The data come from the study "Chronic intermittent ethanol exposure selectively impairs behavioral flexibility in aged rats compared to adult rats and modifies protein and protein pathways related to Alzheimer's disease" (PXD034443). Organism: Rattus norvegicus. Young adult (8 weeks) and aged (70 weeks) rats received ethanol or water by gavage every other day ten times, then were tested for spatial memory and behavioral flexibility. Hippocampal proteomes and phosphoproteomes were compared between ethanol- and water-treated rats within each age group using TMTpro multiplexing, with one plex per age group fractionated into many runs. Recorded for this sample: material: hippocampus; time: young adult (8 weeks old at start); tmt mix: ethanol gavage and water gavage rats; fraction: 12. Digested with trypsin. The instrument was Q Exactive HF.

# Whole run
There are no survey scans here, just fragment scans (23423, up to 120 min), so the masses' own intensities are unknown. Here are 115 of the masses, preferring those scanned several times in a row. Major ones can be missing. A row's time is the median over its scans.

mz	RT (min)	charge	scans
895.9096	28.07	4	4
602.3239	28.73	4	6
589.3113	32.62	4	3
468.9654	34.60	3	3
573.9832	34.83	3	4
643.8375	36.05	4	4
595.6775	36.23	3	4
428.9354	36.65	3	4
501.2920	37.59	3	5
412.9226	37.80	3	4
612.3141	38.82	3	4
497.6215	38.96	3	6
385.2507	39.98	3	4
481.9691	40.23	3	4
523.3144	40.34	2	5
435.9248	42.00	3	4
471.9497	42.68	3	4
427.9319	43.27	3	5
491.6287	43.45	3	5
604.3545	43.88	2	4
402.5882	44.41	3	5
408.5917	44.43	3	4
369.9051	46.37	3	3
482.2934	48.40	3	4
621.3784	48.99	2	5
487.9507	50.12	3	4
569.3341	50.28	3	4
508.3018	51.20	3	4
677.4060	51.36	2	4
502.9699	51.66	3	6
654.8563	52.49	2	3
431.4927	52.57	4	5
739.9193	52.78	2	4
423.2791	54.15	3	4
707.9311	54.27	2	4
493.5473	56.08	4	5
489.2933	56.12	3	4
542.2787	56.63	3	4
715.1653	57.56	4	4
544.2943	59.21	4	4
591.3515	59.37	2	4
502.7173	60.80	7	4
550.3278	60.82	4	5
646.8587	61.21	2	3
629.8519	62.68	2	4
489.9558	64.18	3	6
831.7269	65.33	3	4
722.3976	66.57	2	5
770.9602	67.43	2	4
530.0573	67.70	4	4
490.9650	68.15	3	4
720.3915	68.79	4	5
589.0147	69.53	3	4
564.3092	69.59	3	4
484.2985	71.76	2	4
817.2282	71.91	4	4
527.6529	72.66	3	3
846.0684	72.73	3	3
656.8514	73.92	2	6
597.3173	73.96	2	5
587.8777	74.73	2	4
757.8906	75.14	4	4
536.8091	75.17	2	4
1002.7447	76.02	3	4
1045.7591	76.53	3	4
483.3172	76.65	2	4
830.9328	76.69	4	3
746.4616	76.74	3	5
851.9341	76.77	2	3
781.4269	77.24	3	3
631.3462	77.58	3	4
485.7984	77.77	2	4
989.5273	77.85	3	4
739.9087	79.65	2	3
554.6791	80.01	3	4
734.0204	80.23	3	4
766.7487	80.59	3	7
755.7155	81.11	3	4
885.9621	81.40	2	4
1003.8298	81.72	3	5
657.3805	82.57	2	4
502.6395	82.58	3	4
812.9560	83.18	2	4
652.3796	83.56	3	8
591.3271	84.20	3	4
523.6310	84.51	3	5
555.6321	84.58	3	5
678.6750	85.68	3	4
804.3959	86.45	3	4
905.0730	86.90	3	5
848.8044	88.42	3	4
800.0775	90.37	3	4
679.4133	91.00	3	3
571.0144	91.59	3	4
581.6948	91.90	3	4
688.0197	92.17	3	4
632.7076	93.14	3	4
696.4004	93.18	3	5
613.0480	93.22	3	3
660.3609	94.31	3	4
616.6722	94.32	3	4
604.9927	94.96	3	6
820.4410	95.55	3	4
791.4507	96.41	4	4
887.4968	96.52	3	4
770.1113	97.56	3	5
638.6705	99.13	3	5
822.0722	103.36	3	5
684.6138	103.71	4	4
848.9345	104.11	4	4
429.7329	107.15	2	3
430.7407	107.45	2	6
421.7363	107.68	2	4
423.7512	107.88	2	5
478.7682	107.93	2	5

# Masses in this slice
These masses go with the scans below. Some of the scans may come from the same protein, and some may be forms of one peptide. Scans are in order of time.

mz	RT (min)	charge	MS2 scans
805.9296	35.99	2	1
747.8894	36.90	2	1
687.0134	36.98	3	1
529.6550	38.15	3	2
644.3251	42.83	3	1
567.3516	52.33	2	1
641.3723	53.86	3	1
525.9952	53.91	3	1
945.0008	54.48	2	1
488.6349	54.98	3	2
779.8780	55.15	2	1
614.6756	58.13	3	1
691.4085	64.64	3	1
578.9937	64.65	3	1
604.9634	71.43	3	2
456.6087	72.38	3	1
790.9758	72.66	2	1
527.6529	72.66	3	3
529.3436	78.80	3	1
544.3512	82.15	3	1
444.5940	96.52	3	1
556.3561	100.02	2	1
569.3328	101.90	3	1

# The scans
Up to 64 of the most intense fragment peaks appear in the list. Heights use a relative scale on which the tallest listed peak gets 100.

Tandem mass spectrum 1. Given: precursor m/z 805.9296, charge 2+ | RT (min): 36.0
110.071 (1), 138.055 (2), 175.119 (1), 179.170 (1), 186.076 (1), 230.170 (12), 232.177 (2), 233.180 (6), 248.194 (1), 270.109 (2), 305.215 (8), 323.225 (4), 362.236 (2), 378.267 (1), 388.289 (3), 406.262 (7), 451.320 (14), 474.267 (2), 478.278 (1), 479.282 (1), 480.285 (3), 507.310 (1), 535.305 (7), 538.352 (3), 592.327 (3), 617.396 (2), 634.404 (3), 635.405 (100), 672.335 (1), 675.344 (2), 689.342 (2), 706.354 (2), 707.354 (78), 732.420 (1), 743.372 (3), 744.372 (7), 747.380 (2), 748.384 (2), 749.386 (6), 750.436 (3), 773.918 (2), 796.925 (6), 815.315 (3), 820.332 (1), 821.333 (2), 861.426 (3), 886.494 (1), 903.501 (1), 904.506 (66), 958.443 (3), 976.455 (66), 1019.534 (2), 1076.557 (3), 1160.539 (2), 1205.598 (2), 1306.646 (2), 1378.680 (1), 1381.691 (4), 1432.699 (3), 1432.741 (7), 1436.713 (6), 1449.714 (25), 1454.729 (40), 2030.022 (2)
Top candidate: (+304.21)-TEGDPGDPSK(+304.21) - 0.99
Marked peaks:
y1+: 451.320
y2+: 538.352
y3+: 635.405
y4+: 750.436
y6+: 904.506
y7+: 1019.534
y8+: 1076.557
y9+: 1205.598
b1+: 406.262
b2+: 535.305
b3+: 592.327
b4+: 707.354
b6+: 861.426
b7+: 976.455
b9+: 1160.539
y3-H2O+: 617.396
y4-H2O+: 732.420
y6-H2O+: 886.494
b4-H2O+: 689.342
b7-H2O+: 958.443
a1+: 378.267
a2+: 507.310
precursor-H2O++: 796.925
int. GDP: 270.109
tag ion: 305.215

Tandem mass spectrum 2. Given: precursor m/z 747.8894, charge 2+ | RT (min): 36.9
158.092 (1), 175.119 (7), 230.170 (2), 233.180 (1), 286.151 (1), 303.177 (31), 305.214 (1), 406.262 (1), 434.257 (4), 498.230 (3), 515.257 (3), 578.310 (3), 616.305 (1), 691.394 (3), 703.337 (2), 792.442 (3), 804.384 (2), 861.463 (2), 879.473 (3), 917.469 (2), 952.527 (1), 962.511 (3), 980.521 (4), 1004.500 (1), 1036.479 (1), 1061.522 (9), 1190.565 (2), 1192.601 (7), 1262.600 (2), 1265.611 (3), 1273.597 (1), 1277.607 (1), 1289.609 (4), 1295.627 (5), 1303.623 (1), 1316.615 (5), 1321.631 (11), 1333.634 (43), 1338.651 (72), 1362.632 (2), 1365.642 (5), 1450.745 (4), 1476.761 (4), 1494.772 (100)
Top candidate: (+304.21)-EGSLTSTPDGAR - 0.99
Marked peaks:
y1+: 175.119
y3+: 303.177
y5+: 515.257
y6+: 616.305
y7+: 703.337
y8+: 804.384
y9+: 917.469
y10+: 1004.500
y11+: 1061.522
b1+: 434.257
b3+: 578.310
b4+: 691.394
b5+: 792.442
b6+: 879.473
b7+: 980.521
b9+: 1192.601
y1-NH3+: 158.092
y3-NH3+: 286.151
y5-NH3+: 498.230
b6-H2O+: 861.463
b7-H2O+: 962.511
a1+: 406.262
a7+: 952.527
precursor+: 1494.772
tag ion: 305.214

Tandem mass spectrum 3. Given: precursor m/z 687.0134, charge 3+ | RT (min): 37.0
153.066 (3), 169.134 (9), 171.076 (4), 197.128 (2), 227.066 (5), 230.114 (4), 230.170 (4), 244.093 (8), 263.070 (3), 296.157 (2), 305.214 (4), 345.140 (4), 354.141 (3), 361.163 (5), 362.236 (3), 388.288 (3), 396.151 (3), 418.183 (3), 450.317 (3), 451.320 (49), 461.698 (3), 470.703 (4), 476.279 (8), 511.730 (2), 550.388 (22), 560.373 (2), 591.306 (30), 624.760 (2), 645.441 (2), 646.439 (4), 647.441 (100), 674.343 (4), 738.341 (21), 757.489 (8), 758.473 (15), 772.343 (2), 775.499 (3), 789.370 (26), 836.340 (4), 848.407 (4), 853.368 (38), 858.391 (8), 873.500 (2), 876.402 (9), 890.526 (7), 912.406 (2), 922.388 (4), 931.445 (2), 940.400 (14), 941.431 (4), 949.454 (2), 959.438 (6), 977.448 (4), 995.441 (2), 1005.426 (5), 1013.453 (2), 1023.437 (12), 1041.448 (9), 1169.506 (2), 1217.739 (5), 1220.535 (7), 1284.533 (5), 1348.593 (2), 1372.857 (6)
Top candidate: (+304.21)-GNDM(+15.99)DSTQDQPVK(+304.21) - 0.99
Marked peaks:
y1+: 451.320
y2+: 550.388
y3+: 647.441
y4+: 775.499
y5+: 890.526
b1+: 362.236
b2+: 476.279
b3+: 591.306
b4+: 738.341
b5+: 853.368
b6+: 940.400
b7+: 1041.448
b8+: 1169.506
b9+: 1284.533
y4-H2O+: 757.489
y4-NH3+: 758.473
y5-NH3+: 873.500
b4-CH4SO+: 674.343
b5-CH4SO+: 789.370
b5-NH3+: 836.340
b6-CH4SO+: 876.402
b6-H2O+: 922.388
b7-CH4SO+: 977.448
b7-H2O+: 1023.437
b9-CH4SO+: 1220.535
b10-CH4SO+: 1348.593
a6+: 912.406
a7+: 1013.453
int. PV-CO: 169.134
int. PV: 197.128
int. TQ: 230.114
int. QD: 244.093
int. DM(+15.99): 263.070
int. TQD: 345.140
tag ion: 305.214

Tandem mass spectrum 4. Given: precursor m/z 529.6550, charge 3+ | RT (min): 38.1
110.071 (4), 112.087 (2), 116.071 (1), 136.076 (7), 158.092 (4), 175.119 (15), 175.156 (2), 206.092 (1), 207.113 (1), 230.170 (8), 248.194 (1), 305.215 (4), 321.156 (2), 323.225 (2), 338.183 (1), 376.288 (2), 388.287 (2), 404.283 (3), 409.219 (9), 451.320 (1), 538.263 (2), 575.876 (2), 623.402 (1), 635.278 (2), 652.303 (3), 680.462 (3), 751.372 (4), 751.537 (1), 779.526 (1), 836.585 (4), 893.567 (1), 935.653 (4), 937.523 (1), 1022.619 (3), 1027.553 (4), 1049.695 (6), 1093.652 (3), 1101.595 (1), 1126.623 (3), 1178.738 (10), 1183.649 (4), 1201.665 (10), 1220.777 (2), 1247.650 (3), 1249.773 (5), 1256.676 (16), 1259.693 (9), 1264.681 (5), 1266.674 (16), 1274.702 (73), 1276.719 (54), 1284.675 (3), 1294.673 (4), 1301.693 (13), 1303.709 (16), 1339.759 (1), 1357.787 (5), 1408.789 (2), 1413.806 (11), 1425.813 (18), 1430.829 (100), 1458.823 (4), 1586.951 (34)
Top candidate: (+304.21)-VK(+304.21)VNEAYR - 0.99
Marked peaks:
y1+: 175.119
y2+: 338.183
y3+: 409.219
y4+: 538.263
y5+: 652.303
y6+: 751.372
b1+: 404.283
b2+: 836.585
b3+: 935.653
b4+: 1049.695
b5+: 1178.738
b6+: 1249.773
y1-NH3+: 158.092
y2-NH3+: 321.156
y5-NH3+: 635.278
a1+: 376.288
precursor+: 1586.951
immonium R-NH3: 112.087
immonium Y: 136.076
tag ion: 305.215

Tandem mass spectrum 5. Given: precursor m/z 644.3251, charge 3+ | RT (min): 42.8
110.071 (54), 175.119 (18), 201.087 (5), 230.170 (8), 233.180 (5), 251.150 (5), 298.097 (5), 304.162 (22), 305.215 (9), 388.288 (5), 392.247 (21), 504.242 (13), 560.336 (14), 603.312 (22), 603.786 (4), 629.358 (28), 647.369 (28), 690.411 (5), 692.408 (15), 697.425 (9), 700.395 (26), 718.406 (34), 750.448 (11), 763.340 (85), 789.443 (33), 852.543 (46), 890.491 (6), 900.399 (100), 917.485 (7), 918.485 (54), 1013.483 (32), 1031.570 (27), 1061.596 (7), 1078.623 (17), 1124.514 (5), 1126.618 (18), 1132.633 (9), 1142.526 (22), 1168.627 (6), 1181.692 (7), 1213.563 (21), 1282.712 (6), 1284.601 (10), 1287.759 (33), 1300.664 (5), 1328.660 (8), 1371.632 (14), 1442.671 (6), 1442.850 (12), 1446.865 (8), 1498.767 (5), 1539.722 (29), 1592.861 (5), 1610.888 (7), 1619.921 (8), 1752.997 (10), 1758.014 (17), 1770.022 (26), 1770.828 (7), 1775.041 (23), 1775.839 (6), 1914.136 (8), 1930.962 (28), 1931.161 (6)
Top candidate: (+304.21)-SPASAAELHC(+57.02)VAEER - 0.99
Marked peaks:
y1+: 175.119
y2+: 304.162
y4+: 504.242
y5+: 603.312
y6+: 763.340
y7+: 900.399
y8+: 1013.483
y9+: 1142.526
y10+: 1213.563
y11+: 1284.601
y12+: 1371.632
y13+: 1442.671
y14+: 1539.722
b1+: 392.247
b3+: 560.336
b4+: 647.369
b5+: 718.406
b6+: 789.443
b7+: 918.485
b8+: 1031.570
b9+: 1168.627
b10+: 1328.660
b12+: 1498.767
y9-H2O+: 1124.514
b4-H2O+: 629.358
b5-H2O+: 700.395
a5+: 690.411
a7+: 890.491
a10+: 1300.664
precursor+: 1930.962
int. AE: 201.087
int. LH: 251.150
int. HC(+57.02): 298.097
immonium H: 110.071
tag ion: 305.215

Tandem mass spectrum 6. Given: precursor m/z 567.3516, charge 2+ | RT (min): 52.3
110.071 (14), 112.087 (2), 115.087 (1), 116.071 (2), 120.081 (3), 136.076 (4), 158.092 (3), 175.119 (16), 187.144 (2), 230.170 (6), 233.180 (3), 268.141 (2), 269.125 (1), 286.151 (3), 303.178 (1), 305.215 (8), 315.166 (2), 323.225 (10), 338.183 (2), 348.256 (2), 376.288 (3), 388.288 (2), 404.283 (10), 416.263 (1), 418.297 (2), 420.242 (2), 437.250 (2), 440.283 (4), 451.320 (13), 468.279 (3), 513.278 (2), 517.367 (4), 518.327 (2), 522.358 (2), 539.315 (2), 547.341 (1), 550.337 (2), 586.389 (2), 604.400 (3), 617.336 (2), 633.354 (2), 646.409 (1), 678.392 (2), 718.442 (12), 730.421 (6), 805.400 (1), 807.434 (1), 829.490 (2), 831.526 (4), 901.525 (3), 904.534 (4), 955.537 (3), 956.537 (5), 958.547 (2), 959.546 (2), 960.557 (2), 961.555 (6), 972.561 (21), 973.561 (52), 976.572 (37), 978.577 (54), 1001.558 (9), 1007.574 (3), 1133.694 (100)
Top candidate: (+304.21)-VLSNLQR - 0.99
Marked peaks:
y1+: 175.119
y2+: 303.178
y3+: 416.263
y5+: 617.336
y6+: 730.421
b1+: 404.283
b2+: 517.367
b3+: 604.400
b4+: 718.442
b5+: 831.526
y1-NH3+: 158.092
y2-NH3+: 286.151
y4-NH3+: 513.278
b3-H2O+: 586.389
a1+: 376.288
precursor+: 1133.694
immonium R-NH3: 112.087
tag ion: 305.215

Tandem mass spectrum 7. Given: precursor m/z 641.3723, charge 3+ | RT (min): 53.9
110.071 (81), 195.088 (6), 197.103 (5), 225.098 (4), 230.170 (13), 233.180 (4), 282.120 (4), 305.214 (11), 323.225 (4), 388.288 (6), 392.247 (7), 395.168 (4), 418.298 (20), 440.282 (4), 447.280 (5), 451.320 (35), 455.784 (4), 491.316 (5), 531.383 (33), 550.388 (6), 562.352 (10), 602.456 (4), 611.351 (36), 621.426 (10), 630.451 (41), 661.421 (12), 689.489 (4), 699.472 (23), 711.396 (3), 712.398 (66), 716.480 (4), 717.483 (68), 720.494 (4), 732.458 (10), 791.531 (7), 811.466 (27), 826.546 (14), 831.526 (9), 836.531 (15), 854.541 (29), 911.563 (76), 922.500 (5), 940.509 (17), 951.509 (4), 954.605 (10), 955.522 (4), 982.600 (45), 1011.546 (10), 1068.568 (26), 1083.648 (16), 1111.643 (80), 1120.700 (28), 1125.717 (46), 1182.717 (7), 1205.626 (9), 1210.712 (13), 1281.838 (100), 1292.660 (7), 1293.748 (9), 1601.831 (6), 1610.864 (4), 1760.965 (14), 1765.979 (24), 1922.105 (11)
Top candidate: (+304.21)-LLVSHGAEVTC(+57.02)K(+304.21) - 0.99
Marked peaks:
y1+: 451.320
y2+: 611.351
y3+: 712.398
y4+: 811.466
y5+: 940.509
y6+: 1011.546
y7+: 1068.568
y8+: 1205.626
y9+: 1292.660
b1+: 418.298
b2+: 531.383
b3+: 630.451
b4+: 717.483
b5+: 854.541
b6+: 911.563
b7+: 982.600
b8+: 1111.643
b9+: 1210.712
y5-H2O+: 922.500
b4-H2O+: 699.472
b5-H2O+: 836.531
b6-H2O++: 447.280
b10-H2O+: 1293.748
a3+: 602.456
a4+: 689.489
a5+: 826.546
a7+: 954.605
a8+: 1083.648
a9+: 1182.717
precursor+: 1922.105
int. HG: 195.088
int. SH-CO: 197.103
int. SH: 225.098
int. SHG: 282.120
int. HGAE: 395.168
immonium H: 110.071
tag ion: 305.214

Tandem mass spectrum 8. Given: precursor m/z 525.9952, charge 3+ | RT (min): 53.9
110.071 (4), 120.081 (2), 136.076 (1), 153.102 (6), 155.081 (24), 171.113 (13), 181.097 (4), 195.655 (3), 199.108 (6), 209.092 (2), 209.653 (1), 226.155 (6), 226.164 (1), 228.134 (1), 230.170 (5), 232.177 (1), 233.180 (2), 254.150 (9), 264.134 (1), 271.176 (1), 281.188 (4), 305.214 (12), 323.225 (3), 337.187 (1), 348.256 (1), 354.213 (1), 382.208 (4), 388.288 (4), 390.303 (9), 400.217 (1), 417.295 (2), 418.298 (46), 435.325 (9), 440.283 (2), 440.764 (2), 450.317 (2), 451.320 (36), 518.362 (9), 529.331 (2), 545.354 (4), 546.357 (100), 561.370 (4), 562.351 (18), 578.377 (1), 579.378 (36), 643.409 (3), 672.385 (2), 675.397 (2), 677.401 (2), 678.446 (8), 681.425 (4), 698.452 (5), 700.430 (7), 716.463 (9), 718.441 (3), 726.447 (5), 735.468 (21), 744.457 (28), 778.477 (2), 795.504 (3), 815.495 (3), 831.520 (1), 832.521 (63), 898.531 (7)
Top candidate: (+304.21)-LQPTPGVQK(+304.21) - 0.99
Marked peaks:
y1+: 451.320
y1++: 226.164
y2+: 579.378
y3+: 678.446
y4+: 735.468
y5+: 832.521
b1+: 418.298
b2+: 546.357
b3+: 643.409
b4+: 744.457
b6+: 898.531
y2-H2O+: 561.370
y2-NH3+: 562.351
y4-NH3+: 718.441
y5-NH3+: 815.495
b2-NH3+: 529.331
b4-H2O+: 726.447
a1+: 390.303
a2+: 518.362
a4+: 716.463
int. PG: 155.081
int. PT-CO: 171.113
int. PT-H2O: 181.097
int. PT: 199.108
int. VQ: 228.134
int. PGV: 254.150
int. PGVQ: 382.208
tag ion: 305.214

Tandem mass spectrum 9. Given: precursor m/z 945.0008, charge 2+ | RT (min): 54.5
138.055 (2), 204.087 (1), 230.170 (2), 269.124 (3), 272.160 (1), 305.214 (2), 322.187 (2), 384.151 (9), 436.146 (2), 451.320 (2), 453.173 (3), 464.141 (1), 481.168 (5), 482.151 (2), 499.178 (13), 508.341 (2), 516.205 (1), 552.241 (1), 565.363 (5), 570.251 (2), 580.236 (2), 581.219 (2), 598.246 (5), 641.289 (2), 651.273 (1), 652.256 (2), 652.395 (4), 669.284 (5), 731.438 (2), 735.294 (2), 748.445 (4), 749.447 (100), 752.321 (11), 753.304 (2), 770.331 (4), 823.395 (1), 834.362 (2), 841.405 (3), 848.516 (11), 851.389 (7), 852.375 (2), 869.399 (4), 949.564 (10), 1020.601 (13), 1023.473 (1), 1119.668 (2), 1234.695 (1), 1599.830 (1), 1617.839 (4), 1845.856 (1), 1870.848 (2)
Top candidate: TGLPGNDDVATVPSGGK(+304.21) - 0.99
Marked peaks:
y1+: 451.320
y2+: 508.341
y3+: 565.363
y4+: 652.395
y5+: 749.447
y6+: 848.516
y7+: 949.564
y8+: 1020.601
y9+: 1119.668
y10+: 1234.695
y14+: 1617.839
b3+: 272.160
b8+: 770.331
b9+: 869.399
y5-H2O+: 731.438
y14-H2O+: 1599.830
b8-H2O+: 752.321
b8-NH3+: 753.304
b9-H2O+: 851.389
b9-NH3+: 852.375
b11-H2O+: 1023.473
a9+: 841.405
int. PGN: 269.124
int. PGND: 384.151
int. PGNDD: 499.178
int. PGNDDV: 598.246
tag ion: 305.214

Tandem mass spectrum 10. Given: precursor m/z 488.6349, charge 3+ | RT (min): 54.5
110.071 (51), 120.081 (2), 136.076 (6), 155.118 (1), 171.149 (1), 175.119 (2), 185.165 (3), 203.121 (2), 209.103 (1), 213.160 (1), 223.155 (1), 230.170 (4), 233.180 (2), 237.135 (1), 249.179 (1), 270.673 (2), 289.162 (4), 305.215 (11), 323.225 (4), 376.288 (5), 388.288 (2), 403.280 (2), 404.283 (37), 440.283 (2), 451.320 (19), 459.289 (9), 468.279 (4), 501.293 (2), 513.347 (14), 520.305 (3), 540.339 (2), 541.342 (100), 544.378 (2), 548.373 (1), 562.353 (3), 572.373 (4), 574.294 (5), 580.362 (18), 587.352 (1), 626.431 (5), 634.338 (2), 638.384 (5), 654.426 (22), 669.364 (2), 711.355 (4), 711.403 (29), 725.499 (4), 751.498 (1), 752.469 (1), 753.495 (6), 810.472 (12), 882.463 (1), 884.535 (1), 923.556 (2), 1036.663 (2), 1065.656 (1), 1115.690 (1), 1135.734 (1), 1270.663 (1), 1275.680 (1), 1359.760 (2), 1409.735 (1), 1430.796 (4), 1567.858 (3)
Top candidate: (+304.21)-VHLVMEK(+304.21) - 0.99
Marked peaks:
y1+: 451.320
y2+: 580.362
y3+: 711.403
y4+: 810.472
y5+: 923.556
b1+: 404.283
b2+: 541.342
b3+: 654.426
b4+: 753.495
b5+: 884.535
y2-H2O+: 562.353
a1+: 376.288
a2+: 513.347
a3+: 626.431
a4+: 725.499
int. LV-CO: 185.165
int. LV: 213.160
immonium H: 110.071
tag ion: 305.215

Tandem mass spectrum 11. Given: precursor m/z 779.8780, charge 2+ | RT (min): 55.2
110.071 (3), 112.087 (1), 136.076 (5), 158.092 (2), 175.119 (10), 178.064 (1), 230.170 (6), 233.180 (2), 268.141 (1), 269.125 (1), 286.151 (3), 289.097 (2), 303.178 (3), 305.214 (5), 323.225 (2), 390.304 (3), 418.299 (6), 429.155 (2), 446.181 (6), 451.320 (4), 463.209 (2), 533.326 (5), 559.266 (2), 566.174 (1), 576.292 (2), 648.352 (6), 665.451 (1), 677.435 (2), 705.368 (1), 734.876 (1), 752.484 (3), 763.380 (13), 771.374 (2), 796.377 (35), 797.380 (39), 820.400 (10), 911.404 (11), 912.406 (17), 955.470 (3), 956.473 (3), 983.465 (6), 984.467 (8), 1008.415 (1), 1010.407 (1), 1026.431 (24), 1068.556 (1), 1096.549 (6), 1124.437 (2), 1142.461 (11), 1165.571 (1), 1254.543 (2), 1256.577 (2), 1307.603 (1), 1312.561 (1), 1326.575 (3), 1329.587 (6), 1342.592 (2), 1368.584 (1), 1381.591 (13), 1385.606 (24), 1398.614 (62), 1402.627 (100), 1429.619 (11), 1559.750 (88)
Top candidate: (+304.21)-IDDDGYLC(+57.02)QR - 0.99
Marked peaks:
y1+: 175.119
y2+: 303.178
y3+: 463.209
y4+: 576.292
y6+: 796.377
y7+: 911.404
y8+: 1026.431
b1+: 418.299
b2+: 533.326
b3+: 648.352
b4+: 763.380
b5+: 820.400
b6+: 983.465
b7+: 1096.549
b8+: 1256.577
y1-NH3+: 158.092
y2-NH3+: 286.151
y3-NH3+: 446.181
y4-NH3+: 559.266
y8-H2O+: 1008.415
y9-NH3+: 1124.437
a1+: 390.304
a6+: 955.470
a7+: 1068.556
immonium R-NH3: 112.087
immonium Y: 136.076
tag ion: 305.214
a6+ iso1: 956.473

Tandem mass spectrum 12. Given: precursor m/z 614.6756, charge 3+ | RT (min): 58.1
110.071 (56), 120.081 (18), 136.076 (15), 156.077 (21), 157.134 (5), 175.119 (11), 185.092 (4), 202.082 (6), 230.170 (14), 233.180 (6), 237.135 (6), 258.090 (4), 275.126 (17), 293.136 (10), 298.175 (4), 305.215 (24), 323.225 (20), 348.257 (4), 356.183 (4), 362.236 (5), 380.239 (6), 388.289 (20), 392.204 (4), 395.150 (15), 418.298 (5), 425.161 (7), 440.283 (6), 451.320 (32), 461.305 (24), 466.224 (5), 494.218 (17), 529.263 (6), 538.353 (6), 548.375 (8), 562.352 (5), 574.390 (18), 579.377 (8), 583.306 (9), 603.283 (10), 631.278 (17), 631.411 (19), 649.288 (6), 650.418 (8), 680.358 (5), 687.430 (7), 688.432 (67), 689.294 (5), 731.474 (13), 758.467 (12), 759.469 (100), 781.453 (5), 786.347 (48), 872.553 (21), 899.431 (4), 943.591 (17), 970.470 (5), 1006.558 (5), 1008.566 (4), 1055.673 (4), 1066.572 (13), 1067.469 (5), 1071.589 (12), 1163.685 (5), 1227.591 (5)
Top candidate: (+304.21)-GVLGGALAIPC(+57.02)HVHH - 0.99
Marked peaks:
y1+: 156.077
y2+: 293.136
y3+: 392.204
y4+: 529.263
y5+: 689.294
y6+: 786.347
y7+: 899.431
y8+: 970.470
b1+: 362.236
b2+: 461.305
b3+: 574.390
b4+: 631.411
b5+: 688.432
b6+: 759.469
b7+: 872.553
b8+: 943.591
y2-H2O+: 275.126
a6+: 731.474
int. HV: 237.135
int. PC(+57.02): 258.090
int. PC(+57.02)H: 395.150
int. PC(+57.02)HV: 494.218
int. PC(+57.02)HVH: 631.278
immonium H: 110.071
tag ion: 305.215

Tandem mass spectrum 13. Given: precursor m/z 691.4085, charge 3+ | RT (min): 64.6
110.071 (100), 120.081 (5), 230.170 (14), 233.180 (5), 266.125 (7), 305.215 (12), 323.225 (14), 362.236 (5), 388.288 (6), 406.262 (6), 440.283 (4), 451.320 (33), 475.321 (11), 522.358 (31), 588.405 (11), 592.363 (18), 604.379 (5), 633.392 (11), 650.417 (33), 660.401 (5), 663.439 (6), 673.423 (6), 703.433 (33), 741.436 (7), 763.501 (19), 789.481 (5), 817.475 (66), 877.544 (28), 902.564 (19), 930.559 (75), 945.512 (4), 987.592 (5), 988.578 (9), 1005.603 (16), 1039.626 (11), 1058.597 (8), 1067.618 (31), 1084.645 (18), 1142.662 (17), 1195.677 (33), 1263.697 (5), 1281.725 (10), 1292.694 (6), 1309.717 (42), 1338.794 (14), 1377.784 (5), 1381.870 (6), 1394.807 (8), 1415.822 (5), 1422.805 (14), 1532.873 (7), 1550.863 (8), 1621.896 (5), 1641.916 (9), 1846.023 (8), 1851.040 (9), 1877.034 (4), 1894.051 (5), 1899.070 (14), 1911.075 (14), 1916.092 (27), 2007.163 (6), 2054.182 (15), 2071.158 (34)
Top candidate: (+304.21)-GLLDNLHQNIQAK(+304.21) - 0.99
Marked peaks:
y1+: 451.320
y2+: 522.358
y3+: 650.417
y4+: 763.501
y5+: 877.544
y6+: 1005.603
y7+: 1142.662
b1+: 362.236
b2+: 475.321
b3+: 588.405
b4+: 703.433
b5+: 817.475
b6+: 930.559
b7+: 1067.618
b8+: 1195.677
b9+: 1309.717
b10+: 1422.805
b11+: 1550.863
b12+: 1621.896
y3-NH3+: 633.392
y6-NH3+: 988.578
b9-NH3+: 1292.694
a5+: 789.481
a6+: 902.564
a7+: 1039.626
a9+: 1281.725
a10+: 1394.807
int. HQ: 266.125
immonium H: 110.071
tag ion: 305.215

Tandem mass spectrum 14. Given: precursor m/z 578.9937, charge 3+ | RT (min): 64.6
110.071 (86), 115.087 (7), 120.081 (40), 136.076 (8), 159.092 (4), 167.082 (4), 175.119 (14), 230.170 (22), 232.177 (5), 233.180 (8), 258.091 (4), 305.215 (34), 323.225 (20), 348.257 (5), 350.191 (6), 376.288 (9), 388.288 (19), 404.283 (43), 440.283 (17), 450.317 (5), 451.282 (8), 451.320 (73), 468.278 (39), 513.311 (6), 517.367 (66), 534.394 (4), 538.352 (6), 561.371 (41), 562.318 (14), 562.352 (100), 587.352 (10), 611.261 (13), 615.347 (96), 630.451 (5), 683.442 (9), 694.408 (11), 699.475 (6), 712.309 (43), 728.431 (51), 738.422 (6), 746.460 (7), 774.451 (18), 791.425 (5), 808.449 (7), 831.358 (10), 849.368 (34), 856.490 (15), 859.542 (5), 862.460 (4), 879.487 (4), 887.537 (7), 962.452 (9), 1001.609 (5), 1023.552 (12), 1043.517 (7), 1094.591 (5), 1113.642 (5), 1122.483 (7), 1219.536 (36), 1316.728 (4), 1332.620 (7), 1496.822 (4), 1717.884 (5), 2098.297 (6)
Top candidate: (+304.21)-YFLQANDQK(+304.21) - 0.99
Marked peaks:
y1+: 451.320
y3+: 694.408
y4+: 808.449
y5+: 879.487
b1+: 468.278
b2+: 615.347
b3+: 728.431
b4+: 856.490
y2-H2O+: 561.371
y2-NH3+: 562.352
y4-NH3+: 791.425
y5-NH3+: 862.460
b6-H2O+: 1023.552
a1+: 440.283
a2+: 587.352
immonium F: 120.081
immonium Y: 136.076
tag ion: 305.215
Further peaks fit a co-eluting peptide: (+304.21)-VLPC(+57.02)LHTFC(+57.02)ER, 3+, precursor 579.30. Ions: y1+ 175.119, b2+ 517.367, y4+ 611.261, y5+ 712.309, b4+ 774.451, y6+ 849.368, b5+ 887.537, y7+ 962.452, y8+ 1122.483, y9+ 1219.536, y10+ 1332.620

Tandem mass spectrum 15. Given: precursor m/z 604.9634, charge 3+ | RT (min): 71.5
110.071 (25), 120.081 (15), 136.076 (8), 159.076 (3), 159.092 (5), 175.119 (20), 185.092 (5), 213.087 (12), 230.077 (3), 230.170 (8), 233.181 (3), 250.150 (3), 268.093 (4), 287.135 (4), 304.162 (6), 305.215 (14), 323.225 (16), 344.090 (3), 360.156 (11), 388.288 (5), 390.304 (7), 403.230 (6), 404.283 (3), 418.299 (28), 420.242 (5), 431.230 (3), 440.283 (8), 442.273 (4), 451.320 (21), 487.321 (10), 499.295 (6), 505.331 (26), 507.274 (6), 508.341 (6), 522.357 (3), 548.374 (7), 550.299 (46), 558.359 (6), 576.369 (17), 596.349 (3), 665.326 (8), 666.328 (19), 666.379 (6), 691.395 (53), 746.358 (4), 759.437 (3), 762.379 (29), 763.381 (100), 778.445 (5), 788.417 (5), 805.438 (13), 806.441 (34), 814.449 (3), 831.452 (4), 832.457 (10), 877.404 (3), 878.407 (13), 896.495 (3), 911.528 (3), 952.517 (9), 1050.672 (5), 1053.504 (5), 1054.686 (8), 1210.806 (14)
Top candidate: (+304.21)-LSADNMDPDFVER - 0.99
Marked peaks:
y1+: 175.119
y2+: 304.162
y3+: 403.230
y4+: 550.299
y5+: 665.326
y6+: 762.379
y7+: 877.404
b1+: 418.299
b2+: 505.331
b3+: 576.369
b4+: 691.395
b5+: 805.438
y2-NH3+: 287.135
b2-H2O+: 487.321
b3-H2O+: 558.359
b5-NH3+: 788.417
a1+: 390.304
a3+: 548.374
int. SA: 159.076
int. DP-CO: 185.092
int. DP: 213.087
int. DN: 230.077
int. PDF: 360.156
immonium F: 120.081
tag ion: 305.215

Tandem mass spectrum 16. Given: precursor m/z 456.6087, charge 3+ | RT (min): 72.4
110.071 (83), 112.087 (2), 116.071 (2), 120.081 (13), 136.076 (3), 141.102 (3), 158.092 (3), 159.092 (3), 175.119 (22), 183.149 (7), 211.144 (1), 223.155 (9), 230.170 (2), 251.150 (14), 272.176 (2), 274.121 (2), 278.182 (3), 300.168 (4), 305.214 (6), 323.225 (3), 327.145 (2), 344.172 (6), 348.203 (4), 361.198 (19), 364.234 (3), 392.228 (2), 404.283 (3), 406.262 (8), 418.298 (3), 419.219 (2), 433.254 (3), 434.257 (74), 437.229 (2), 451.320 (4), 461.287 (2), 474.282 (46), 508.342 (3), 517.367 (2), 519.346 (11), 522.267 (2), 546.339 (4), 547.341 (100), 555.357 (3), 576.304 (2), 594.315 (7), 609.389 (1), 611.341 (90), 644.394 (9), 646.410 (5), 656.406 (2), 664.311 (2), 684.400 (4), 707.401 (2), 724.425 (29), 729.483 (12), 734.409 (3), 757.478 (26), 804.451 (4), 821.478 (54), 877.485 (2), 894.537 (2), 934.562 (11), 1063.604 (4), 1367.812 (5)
Top candidate: (+304.21)-ELPLHLWR - 0.99
Marked peaks:
y1+: 175.119
y2+: 361.198
y3+: 474.282
y4+: 611.341
y5+: 724.425
y6+: 821.478
y7+: 934.562
b1+: 434.257
b2+: 547.341
b3+: 644.394
b4+: 757.478
b5+: 894.537
y1-NH3+: 158.092
y2-NH3+: 344.172
y4-NH3+: 594.315
y5-NH3+: 707.401
y6-NH3+: 804.451
a1+: 406.262
a2+: 519.346
a4+: 729.483
precursor+: 1367.812
int. LP-CO: 183.149
int. LP: 211.144
int. LH-CO: 223.155
int. LH: 251.150
int. PLH: 348.203
int. LHL: 364.234
int. HLW: 437.229
int. LPLH: 461.287
immonium H: 110.071
immonium R-NH3: 112.087
immonium W: 159.092
tag ion: 305.214

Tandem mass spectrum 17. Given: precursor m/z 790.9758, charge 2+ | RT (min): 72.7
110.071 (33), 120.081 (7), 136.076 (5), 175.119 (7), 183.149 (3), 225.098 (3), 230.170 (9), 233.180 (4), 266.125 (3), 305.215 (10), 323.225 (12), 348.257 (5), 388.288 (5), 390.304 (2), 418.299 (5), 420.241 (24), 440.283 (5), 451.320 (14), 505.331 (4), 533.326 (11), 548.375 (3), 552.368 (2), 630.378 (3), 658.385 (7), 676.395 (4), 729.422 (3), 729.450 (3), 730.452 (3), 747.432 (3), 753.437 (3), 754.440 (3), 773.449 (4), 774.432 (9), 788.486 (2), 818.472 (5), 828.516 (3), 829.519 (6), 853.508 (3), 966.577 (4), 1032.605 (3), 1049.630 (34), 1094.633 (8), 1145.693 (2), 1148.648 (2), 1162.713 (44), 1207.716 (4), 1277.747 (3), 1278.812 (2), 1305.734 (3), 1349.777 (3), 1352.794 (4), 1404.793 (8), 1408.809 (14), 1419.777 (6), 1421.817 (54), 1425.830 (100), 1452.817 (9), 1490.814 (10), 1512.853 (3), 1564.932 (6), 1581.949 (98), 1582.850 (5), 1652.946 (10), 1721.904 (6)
Top candidate: (+304.21)-DIPVVHQLLSR - 0.90
Marked peaks:
y1+: 175.119
y6+: 753.437
b1+: 420.241
b2+: 533.326
b3+: 630.378
b4+: 729.450
b5+: 828.516
a2+: 505.331
immonium H: 110.071
tag ion: 305.215

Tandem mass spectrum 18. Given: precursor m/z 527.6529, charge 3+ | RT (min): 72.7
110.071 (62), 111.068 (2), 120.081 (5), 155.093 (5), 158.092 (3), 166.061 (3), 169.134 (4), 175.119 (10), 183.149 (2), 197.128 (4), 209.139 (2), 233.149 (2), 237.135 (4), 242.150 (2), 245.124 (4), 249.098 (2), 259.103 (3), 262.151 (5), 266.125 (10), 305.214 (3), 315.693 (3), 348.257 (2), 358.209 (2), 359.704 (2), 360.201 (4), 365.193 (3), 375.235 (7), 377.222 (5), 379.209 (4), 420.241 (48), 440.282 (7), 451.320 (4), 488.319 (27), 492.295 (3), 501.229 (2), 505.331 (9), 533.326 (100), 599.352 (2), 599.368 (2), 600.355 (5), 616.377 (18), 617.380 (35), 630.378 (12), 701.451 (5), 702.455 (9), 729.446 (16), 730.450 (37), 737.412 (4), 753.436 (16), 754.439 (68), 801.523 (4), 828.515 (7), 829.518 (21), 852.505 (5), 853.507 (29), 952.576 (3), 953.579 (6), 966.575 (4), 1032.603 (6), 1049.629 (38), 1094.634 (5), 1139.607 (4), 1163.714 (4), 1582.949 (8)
Same neutral mass as scan 17, in a different charge state and at about the same time. Shared peaks include that scan's b1+, b2+, b3+, b4+, b5+, y1+ and y6+.
Top candidate: (+304.21)-DIPVVHQLLSR - 0.99
Marked peaks:
y1+: 175.119
y2+: 262.151
y3+: 375.235
y4+: 488.319
y5+: 616.377
y6+: 753.436
y6++: 377.222
y7+: 852.505
b1+: 420.241
b2+: 533.326
b3+: 630.378
b4+: 729.446
b5+: 828.515
y1-NH3+: 158.092
y2-NH3+: 245.124
y3-NH3+: 358.209
y5-NH3+: 599.352
a2+: 505.331
a4+: 701.451
int. PV-CO: 169.134
int. PV: 197.128
int. VH-CO: 209.139
int. VH: 237.135
int. QL: 242.150
int. HQ: 266.125
int. VHQ: 365.193
int. HQL: 379.209
int. HQLL: 492.295
immonium H: 110.071
tag ion: 305.214

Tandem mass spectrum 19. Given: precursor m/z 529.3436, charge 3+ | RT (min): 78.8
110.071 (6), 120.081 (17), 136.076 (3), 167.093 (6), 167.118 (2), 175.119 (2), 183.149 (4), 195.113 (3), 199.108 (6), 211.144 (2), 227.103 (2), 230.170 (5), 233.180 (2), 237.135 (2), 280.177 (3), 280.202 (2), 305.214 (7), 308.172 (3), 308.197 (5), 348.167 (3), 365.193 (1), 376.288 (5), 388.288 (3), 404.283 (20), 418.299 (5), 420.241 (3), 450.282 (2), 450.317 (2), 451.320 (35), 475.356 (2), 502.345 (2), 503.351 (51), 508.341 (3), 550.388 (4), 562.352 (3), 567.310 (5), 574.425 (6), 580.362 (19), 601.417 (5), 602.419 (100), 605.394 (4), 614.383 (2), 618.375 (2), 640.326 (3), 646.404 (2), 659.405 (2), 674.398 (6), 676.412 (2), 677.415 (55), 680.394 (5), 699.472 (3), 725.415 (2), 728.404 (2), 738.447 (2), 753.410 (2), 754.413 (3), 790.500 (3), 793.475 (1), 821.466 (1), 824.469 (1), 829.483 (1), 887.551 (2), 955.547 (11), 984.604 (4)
Top candidate: (+304.21)-VVVPPLPEK(+304.21) - 0.99
Marked peaks:
y1+: 451.320
y2+: 580.362
y3+: 677.415
y4+: 790.500
y5+: 887.551
y6+: 984.604
b1+: 404.283
b2+: 503.351
b3+: 602.419
b4+: 699.472
y2-H2O+: 562.352
y3-H2O+: 659.405
a1+: 376.288
a2+: 475.356
a3+: 574.425
int. PP-CO: 167.118
int. PL-CO: 183.149
int. PP: 195.113
int. PE-CO: 199.108
int. PL: 211.144
int. PE: 227.103
int. PPL: 308.197
tag ion: 305.214

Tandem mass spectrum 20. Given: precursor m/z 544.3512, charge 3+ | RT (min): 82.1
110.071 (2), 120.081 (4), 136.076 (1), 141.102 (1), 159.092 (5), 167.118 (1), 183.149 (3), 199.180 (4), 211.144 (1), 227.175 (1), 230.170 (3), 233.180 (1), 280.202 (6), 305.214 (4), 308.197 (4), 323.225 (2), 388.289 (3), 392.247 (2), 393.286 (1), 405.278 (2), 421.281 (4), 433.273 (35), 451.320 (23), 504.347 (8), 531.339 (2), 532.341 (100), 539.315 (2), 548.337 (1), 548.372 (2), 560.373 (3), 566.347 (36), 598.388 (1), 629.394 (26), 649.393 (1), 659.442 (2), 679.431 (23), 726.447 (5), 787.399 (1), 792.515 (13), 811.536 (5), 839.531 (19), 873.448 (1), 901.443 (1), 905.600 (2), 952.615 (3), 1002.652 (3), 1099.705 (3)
Top candidate: (+304.21)-QVPPILLDK(+304.21) - 0.99
Marked peaks:
y1+: 451.320
y2+: 566.347
y3+: 679.431
y4+: 792.515
y5+: 905.600
y6+: 1002.652
y7+: 1099.705
b1+: 433.273
b2+: 532.341
b3+: 629.394
b4+: 726.447
b5+: 839.531
b6+: 952.615
y2-H2O+: 548.337
a1+: 405.278
a2+: 504.347
a5+: 811.536
int. PI-CO: 183.149
int. IL-CO: 199.180
int. PI: 211.144
int. IL: 227.175
int. PPI: 308.197
int. PPIL: 421.281
int. PPILLD: 649.393
tag ion: 305.214

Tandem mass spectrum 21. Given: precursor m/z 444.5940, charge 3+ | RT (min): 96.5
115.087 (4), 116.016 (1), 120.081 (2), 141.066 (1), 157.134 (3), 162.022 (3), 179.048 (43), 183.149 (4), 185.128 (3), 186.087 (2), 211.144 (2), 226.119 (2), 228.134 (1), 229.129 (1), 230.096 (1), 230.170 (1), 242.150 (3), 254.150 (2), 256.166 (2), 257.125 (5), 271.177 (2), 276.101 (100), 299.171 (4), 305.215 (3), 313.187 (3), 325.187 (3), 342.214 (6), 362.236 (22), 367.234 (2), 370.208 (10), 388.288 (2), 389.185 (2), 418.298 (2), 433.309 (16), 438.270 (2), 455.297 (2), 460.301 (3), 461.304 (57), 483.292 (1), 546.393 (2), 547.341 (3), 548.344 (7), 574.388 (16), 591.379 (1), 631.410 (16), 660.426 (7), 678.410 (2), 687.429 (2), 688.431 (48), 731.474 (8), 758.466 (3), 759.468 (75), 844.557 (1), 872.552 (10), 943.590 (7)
Relative to scan 12, the neutral mass is about 510.24 Da lighter. Recurring here: scan 12's b1+, b2+, b3+, b4+, b5+, b6+, b7+ and b8+. Shifted by that mass: that scan's y5+ to 179.048 (y1+ here), y6+ to 276.101 (y2+ here), y7+ to 389.185 (y3+ here).
Top candidate: (+304.21)-GVLGGALAIPC(+57.02) - 0.99
Marked peaks:
y1+: 179.048
y2+: 276.101
y3+: 389.185
b1+: 362.236
b2+: 461.304
b3+: 574.388
b4+: 631.410
b5+: 688.431
b6+: 759.468
b7+: 872.552
b8+: 943.590
a2+: 433.309
a3+: 546.393
a6+: 731.474
a7+: 844.557
int. AL-CO: 157.134
int. IP-CO: 183.149
int. AL: 185.128
int. GGA: 186.087
int. IP: 211.144
int. LGG: 228.134
int. GAL: 242.150
int. ALA: 256.166
int. LGGA: 299.171
int. GALA: 313.187
tag ion: 305.215

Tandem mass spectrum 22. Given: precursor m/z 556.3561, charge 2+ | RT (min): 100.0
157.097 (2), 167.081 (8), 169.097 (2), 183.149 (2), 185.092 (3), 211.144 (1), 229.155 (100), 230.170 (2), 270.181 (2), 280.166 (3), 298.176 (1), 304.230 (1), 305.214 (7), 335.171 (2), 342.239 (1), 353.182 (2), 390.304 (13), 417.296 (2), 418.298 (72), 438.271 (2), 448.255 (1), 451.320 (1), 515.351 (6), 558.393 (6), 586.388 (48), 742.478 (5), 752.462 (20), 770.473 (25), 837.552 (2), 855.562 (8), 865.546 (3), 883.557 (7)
Top candidate: (+304.21)-LPAPSLPL - 0.98
Marked peaks:
y2+: 229.155
y3+: 342.239
b1+: 418.298
b2+: 515.351
b3+: 586.388
b5+: 770.473
b6+: 883.557
y2-H2O+: 211.144
b5-H2O+: 752.462
b6-H2O+: 865.546
a1+: 390.304
a3+: 558.393
a5+: 742.478
a6+: 855.562
int. PS-CO: 157.097
int. PS-H2O: 167.081
int. PA: 169.097
int. PS: 185.092
int. PSL-H2O: 280.166
int. PSL: 298.176
int. PAPS: 353.182
tag ion: 305.214

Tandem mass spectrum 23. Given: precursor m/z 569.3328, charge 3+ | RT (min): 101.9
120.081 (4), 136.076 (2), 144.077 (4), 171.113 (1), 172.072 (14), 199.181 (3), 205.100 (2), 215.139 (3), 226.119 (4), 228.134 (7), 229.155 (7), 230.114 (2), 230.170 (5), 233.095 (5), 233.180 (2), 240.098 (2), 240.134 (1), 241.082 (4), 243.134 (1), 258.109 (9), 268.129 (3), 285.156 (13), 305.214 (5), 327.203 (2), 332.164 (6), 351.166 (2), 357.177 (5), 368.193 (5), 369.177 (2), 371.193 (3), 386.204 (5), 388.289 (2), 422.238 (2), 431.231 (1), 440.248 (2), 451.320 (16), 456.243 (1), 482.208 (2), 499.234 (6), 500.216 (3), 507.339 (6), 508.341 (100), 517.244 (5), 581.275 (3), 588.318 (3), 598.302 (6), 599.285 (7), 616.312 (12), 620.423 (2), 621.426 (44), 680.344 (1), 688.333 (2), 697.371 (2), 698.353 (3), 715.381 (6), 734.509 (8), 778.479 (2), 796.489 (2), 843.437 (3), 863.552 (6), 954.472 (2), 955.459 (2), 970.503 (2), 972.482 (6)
Top candidate: NGLTMVVQELLGK(+304.21) - 0.99
Marked peaks:
y1+: 451.320
y2+: 508.341
y3+: 621.426
y4+: 734.509
y5+: 863.552
b2+: 172.072
b3+: 285.156
b4+: 386.204
b5+: 517.244
b6+: 616.312
b7+: 715.381
b8+: 843.437
b9+: 972.482
b3-NH3+: 268.129
b4-H2O+: 368.193
b4-NH3+: 369.177
b5-H2O+: 499.234
b5-NH3+: 500.216
b6-H2O+: 598.302
b6-NH3+: 599.285
b7-H2O+: 697.371
b7-NH3+: 698.353
b9-H2O+: 954.472
b9-NH3+: 955.459
a2+: 144.077
a6+: 588.318
int. GL: 171.113
int. TM-CO: 205.100
int. LT: 215.139
int. VQ: 228.134
int. QE-CO: 230.114
int. TM: 233.095
int. QE-H2O: 240.098
int. EL: 243.134
int. QE: 258.109
int. VVQ: 327.203
int. TMV: 332.164
int. VQE: 357.177
int. QEL: 371.193
int. TMVV: 431.231
int. VVQE: 456.243
tag ion: 305.214

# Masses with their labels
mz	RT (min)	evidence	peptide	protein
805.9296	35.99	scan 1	(+304.21)-TEGDPGDPSK(+304.21)	Epg5
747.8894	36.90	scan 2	(+304.21)-EGSLTSTPDGAR	Bcan
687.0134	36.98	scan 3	(+304.21)-GNDM(+15.99)DSTQDQPVK(+304.21)	Nmt1
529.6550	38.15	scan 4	(+304.21)-VK(+304.21)VNEAYR	Bcan
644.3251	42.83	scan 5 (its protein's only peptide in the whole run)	(+304.21)-SPASAAELHC(+57.02)VAEER	Apc (rests on one peptide)
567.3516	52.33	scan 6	(+304.21)-VLSNLQR	Epg5
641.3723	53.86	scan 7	(+304.21)-LLVSHGAEVTC(+57.02)K(+304.21)	Ankrd28
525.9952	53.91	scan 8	(+304.21)-LQPTPGVQK(+304.21)	Epg5
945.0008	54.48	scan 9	TGLPGNDDVATVPSGGK(+304.21)	Tenm2
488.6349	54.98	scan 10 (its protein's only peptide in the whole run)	(+304.21)-VHLVMEK(+304.21)	Phyh (rests on one peptide)
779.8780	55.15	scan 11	(+304.21)-IDDDGYLC(+57.02)QR	Tenm2
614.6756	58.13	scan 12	(+304.21)-GVLGGALAIPC(+57.02)HVHH	Bcan
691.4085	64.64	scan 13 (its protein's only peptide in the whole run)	(+304.21)-GLLDNLHQNIQAK(+304.21)	Inpp4b (rests on one peptide)
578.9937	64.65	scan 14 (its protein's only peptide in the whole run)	(+304.21)-YFLQANDQK(+304.21)	Plekha2 (rests on one peptide)
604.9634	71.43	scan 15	(+304.21)-LSADNMDPDFVER	Snx4
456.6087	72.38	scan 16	(+304.21)-ELPLHLWR	Epg5
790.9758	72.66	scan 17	(+304.21)-DIPVVHQLLSR	Nmt1
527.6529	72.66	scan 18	(+304.21)-DIPVVHQLLSR	Nmt1
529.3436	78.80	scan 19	(+304.21)-VVVPPLPEK(+304.21)	Snx4
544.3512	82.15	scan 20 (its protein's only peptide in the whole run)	(+304.21)-QVPPILLDK(+304.21)	Trpc4 (rests on one peptide)
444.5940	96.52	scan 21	(+304.21)-GVLGGALAIPC(+57.02)	Bcan
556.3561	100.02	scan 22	(+304.21)-LPAPSLPL	Nmt1
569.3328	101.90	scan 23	NGLTMVVQELLGK(+304.21)	Ankrd28

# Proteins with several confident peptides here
- Scans 1, 6, 8 and 16: 4 peptides of Ectopic P-granules 5 autophagy tethering factor (Epg5, A0A0G2JZ84). These scans cover residues 127-136, 857-864, 1492-1498 and 1655-1663 of its 2575 residues.
- Scans 2, 4, 12 and 21: 4 peptides of Brevican core protein (Bcan, P55068). These scans cover residues 46-60, 97-104 and 527-538 of its 883 residues.
- Scans 3, 17, 18 and 22: 3 peptides of Glycylpeptide N-tetradecanoyltransferase 1 (Nmt1, Q8K1Q0). These scans cover residues 11-18, 68-80 and 345-355 of its 496 residues.
- Scans 7 and 23: 2 peptides of Ankyrin repeat domain 28 (Ankrd28, A0A8I6APS9). These scans cover residues 216-227 and 961-973 of its 1078 residues.
- Scans 9 and 11: 2 peptides of Teneurin-2 (Tenm2, Q9R1K2). These scans cover residues 420-436 and 2264-2273 of its 2774 residues.
- Scans 15 and 19: 2 peptides of Sorting nexin-4 (Snx4, A0A8I6AAD8). These scans cover residues 124-132 and 141-153 of its 461 residues.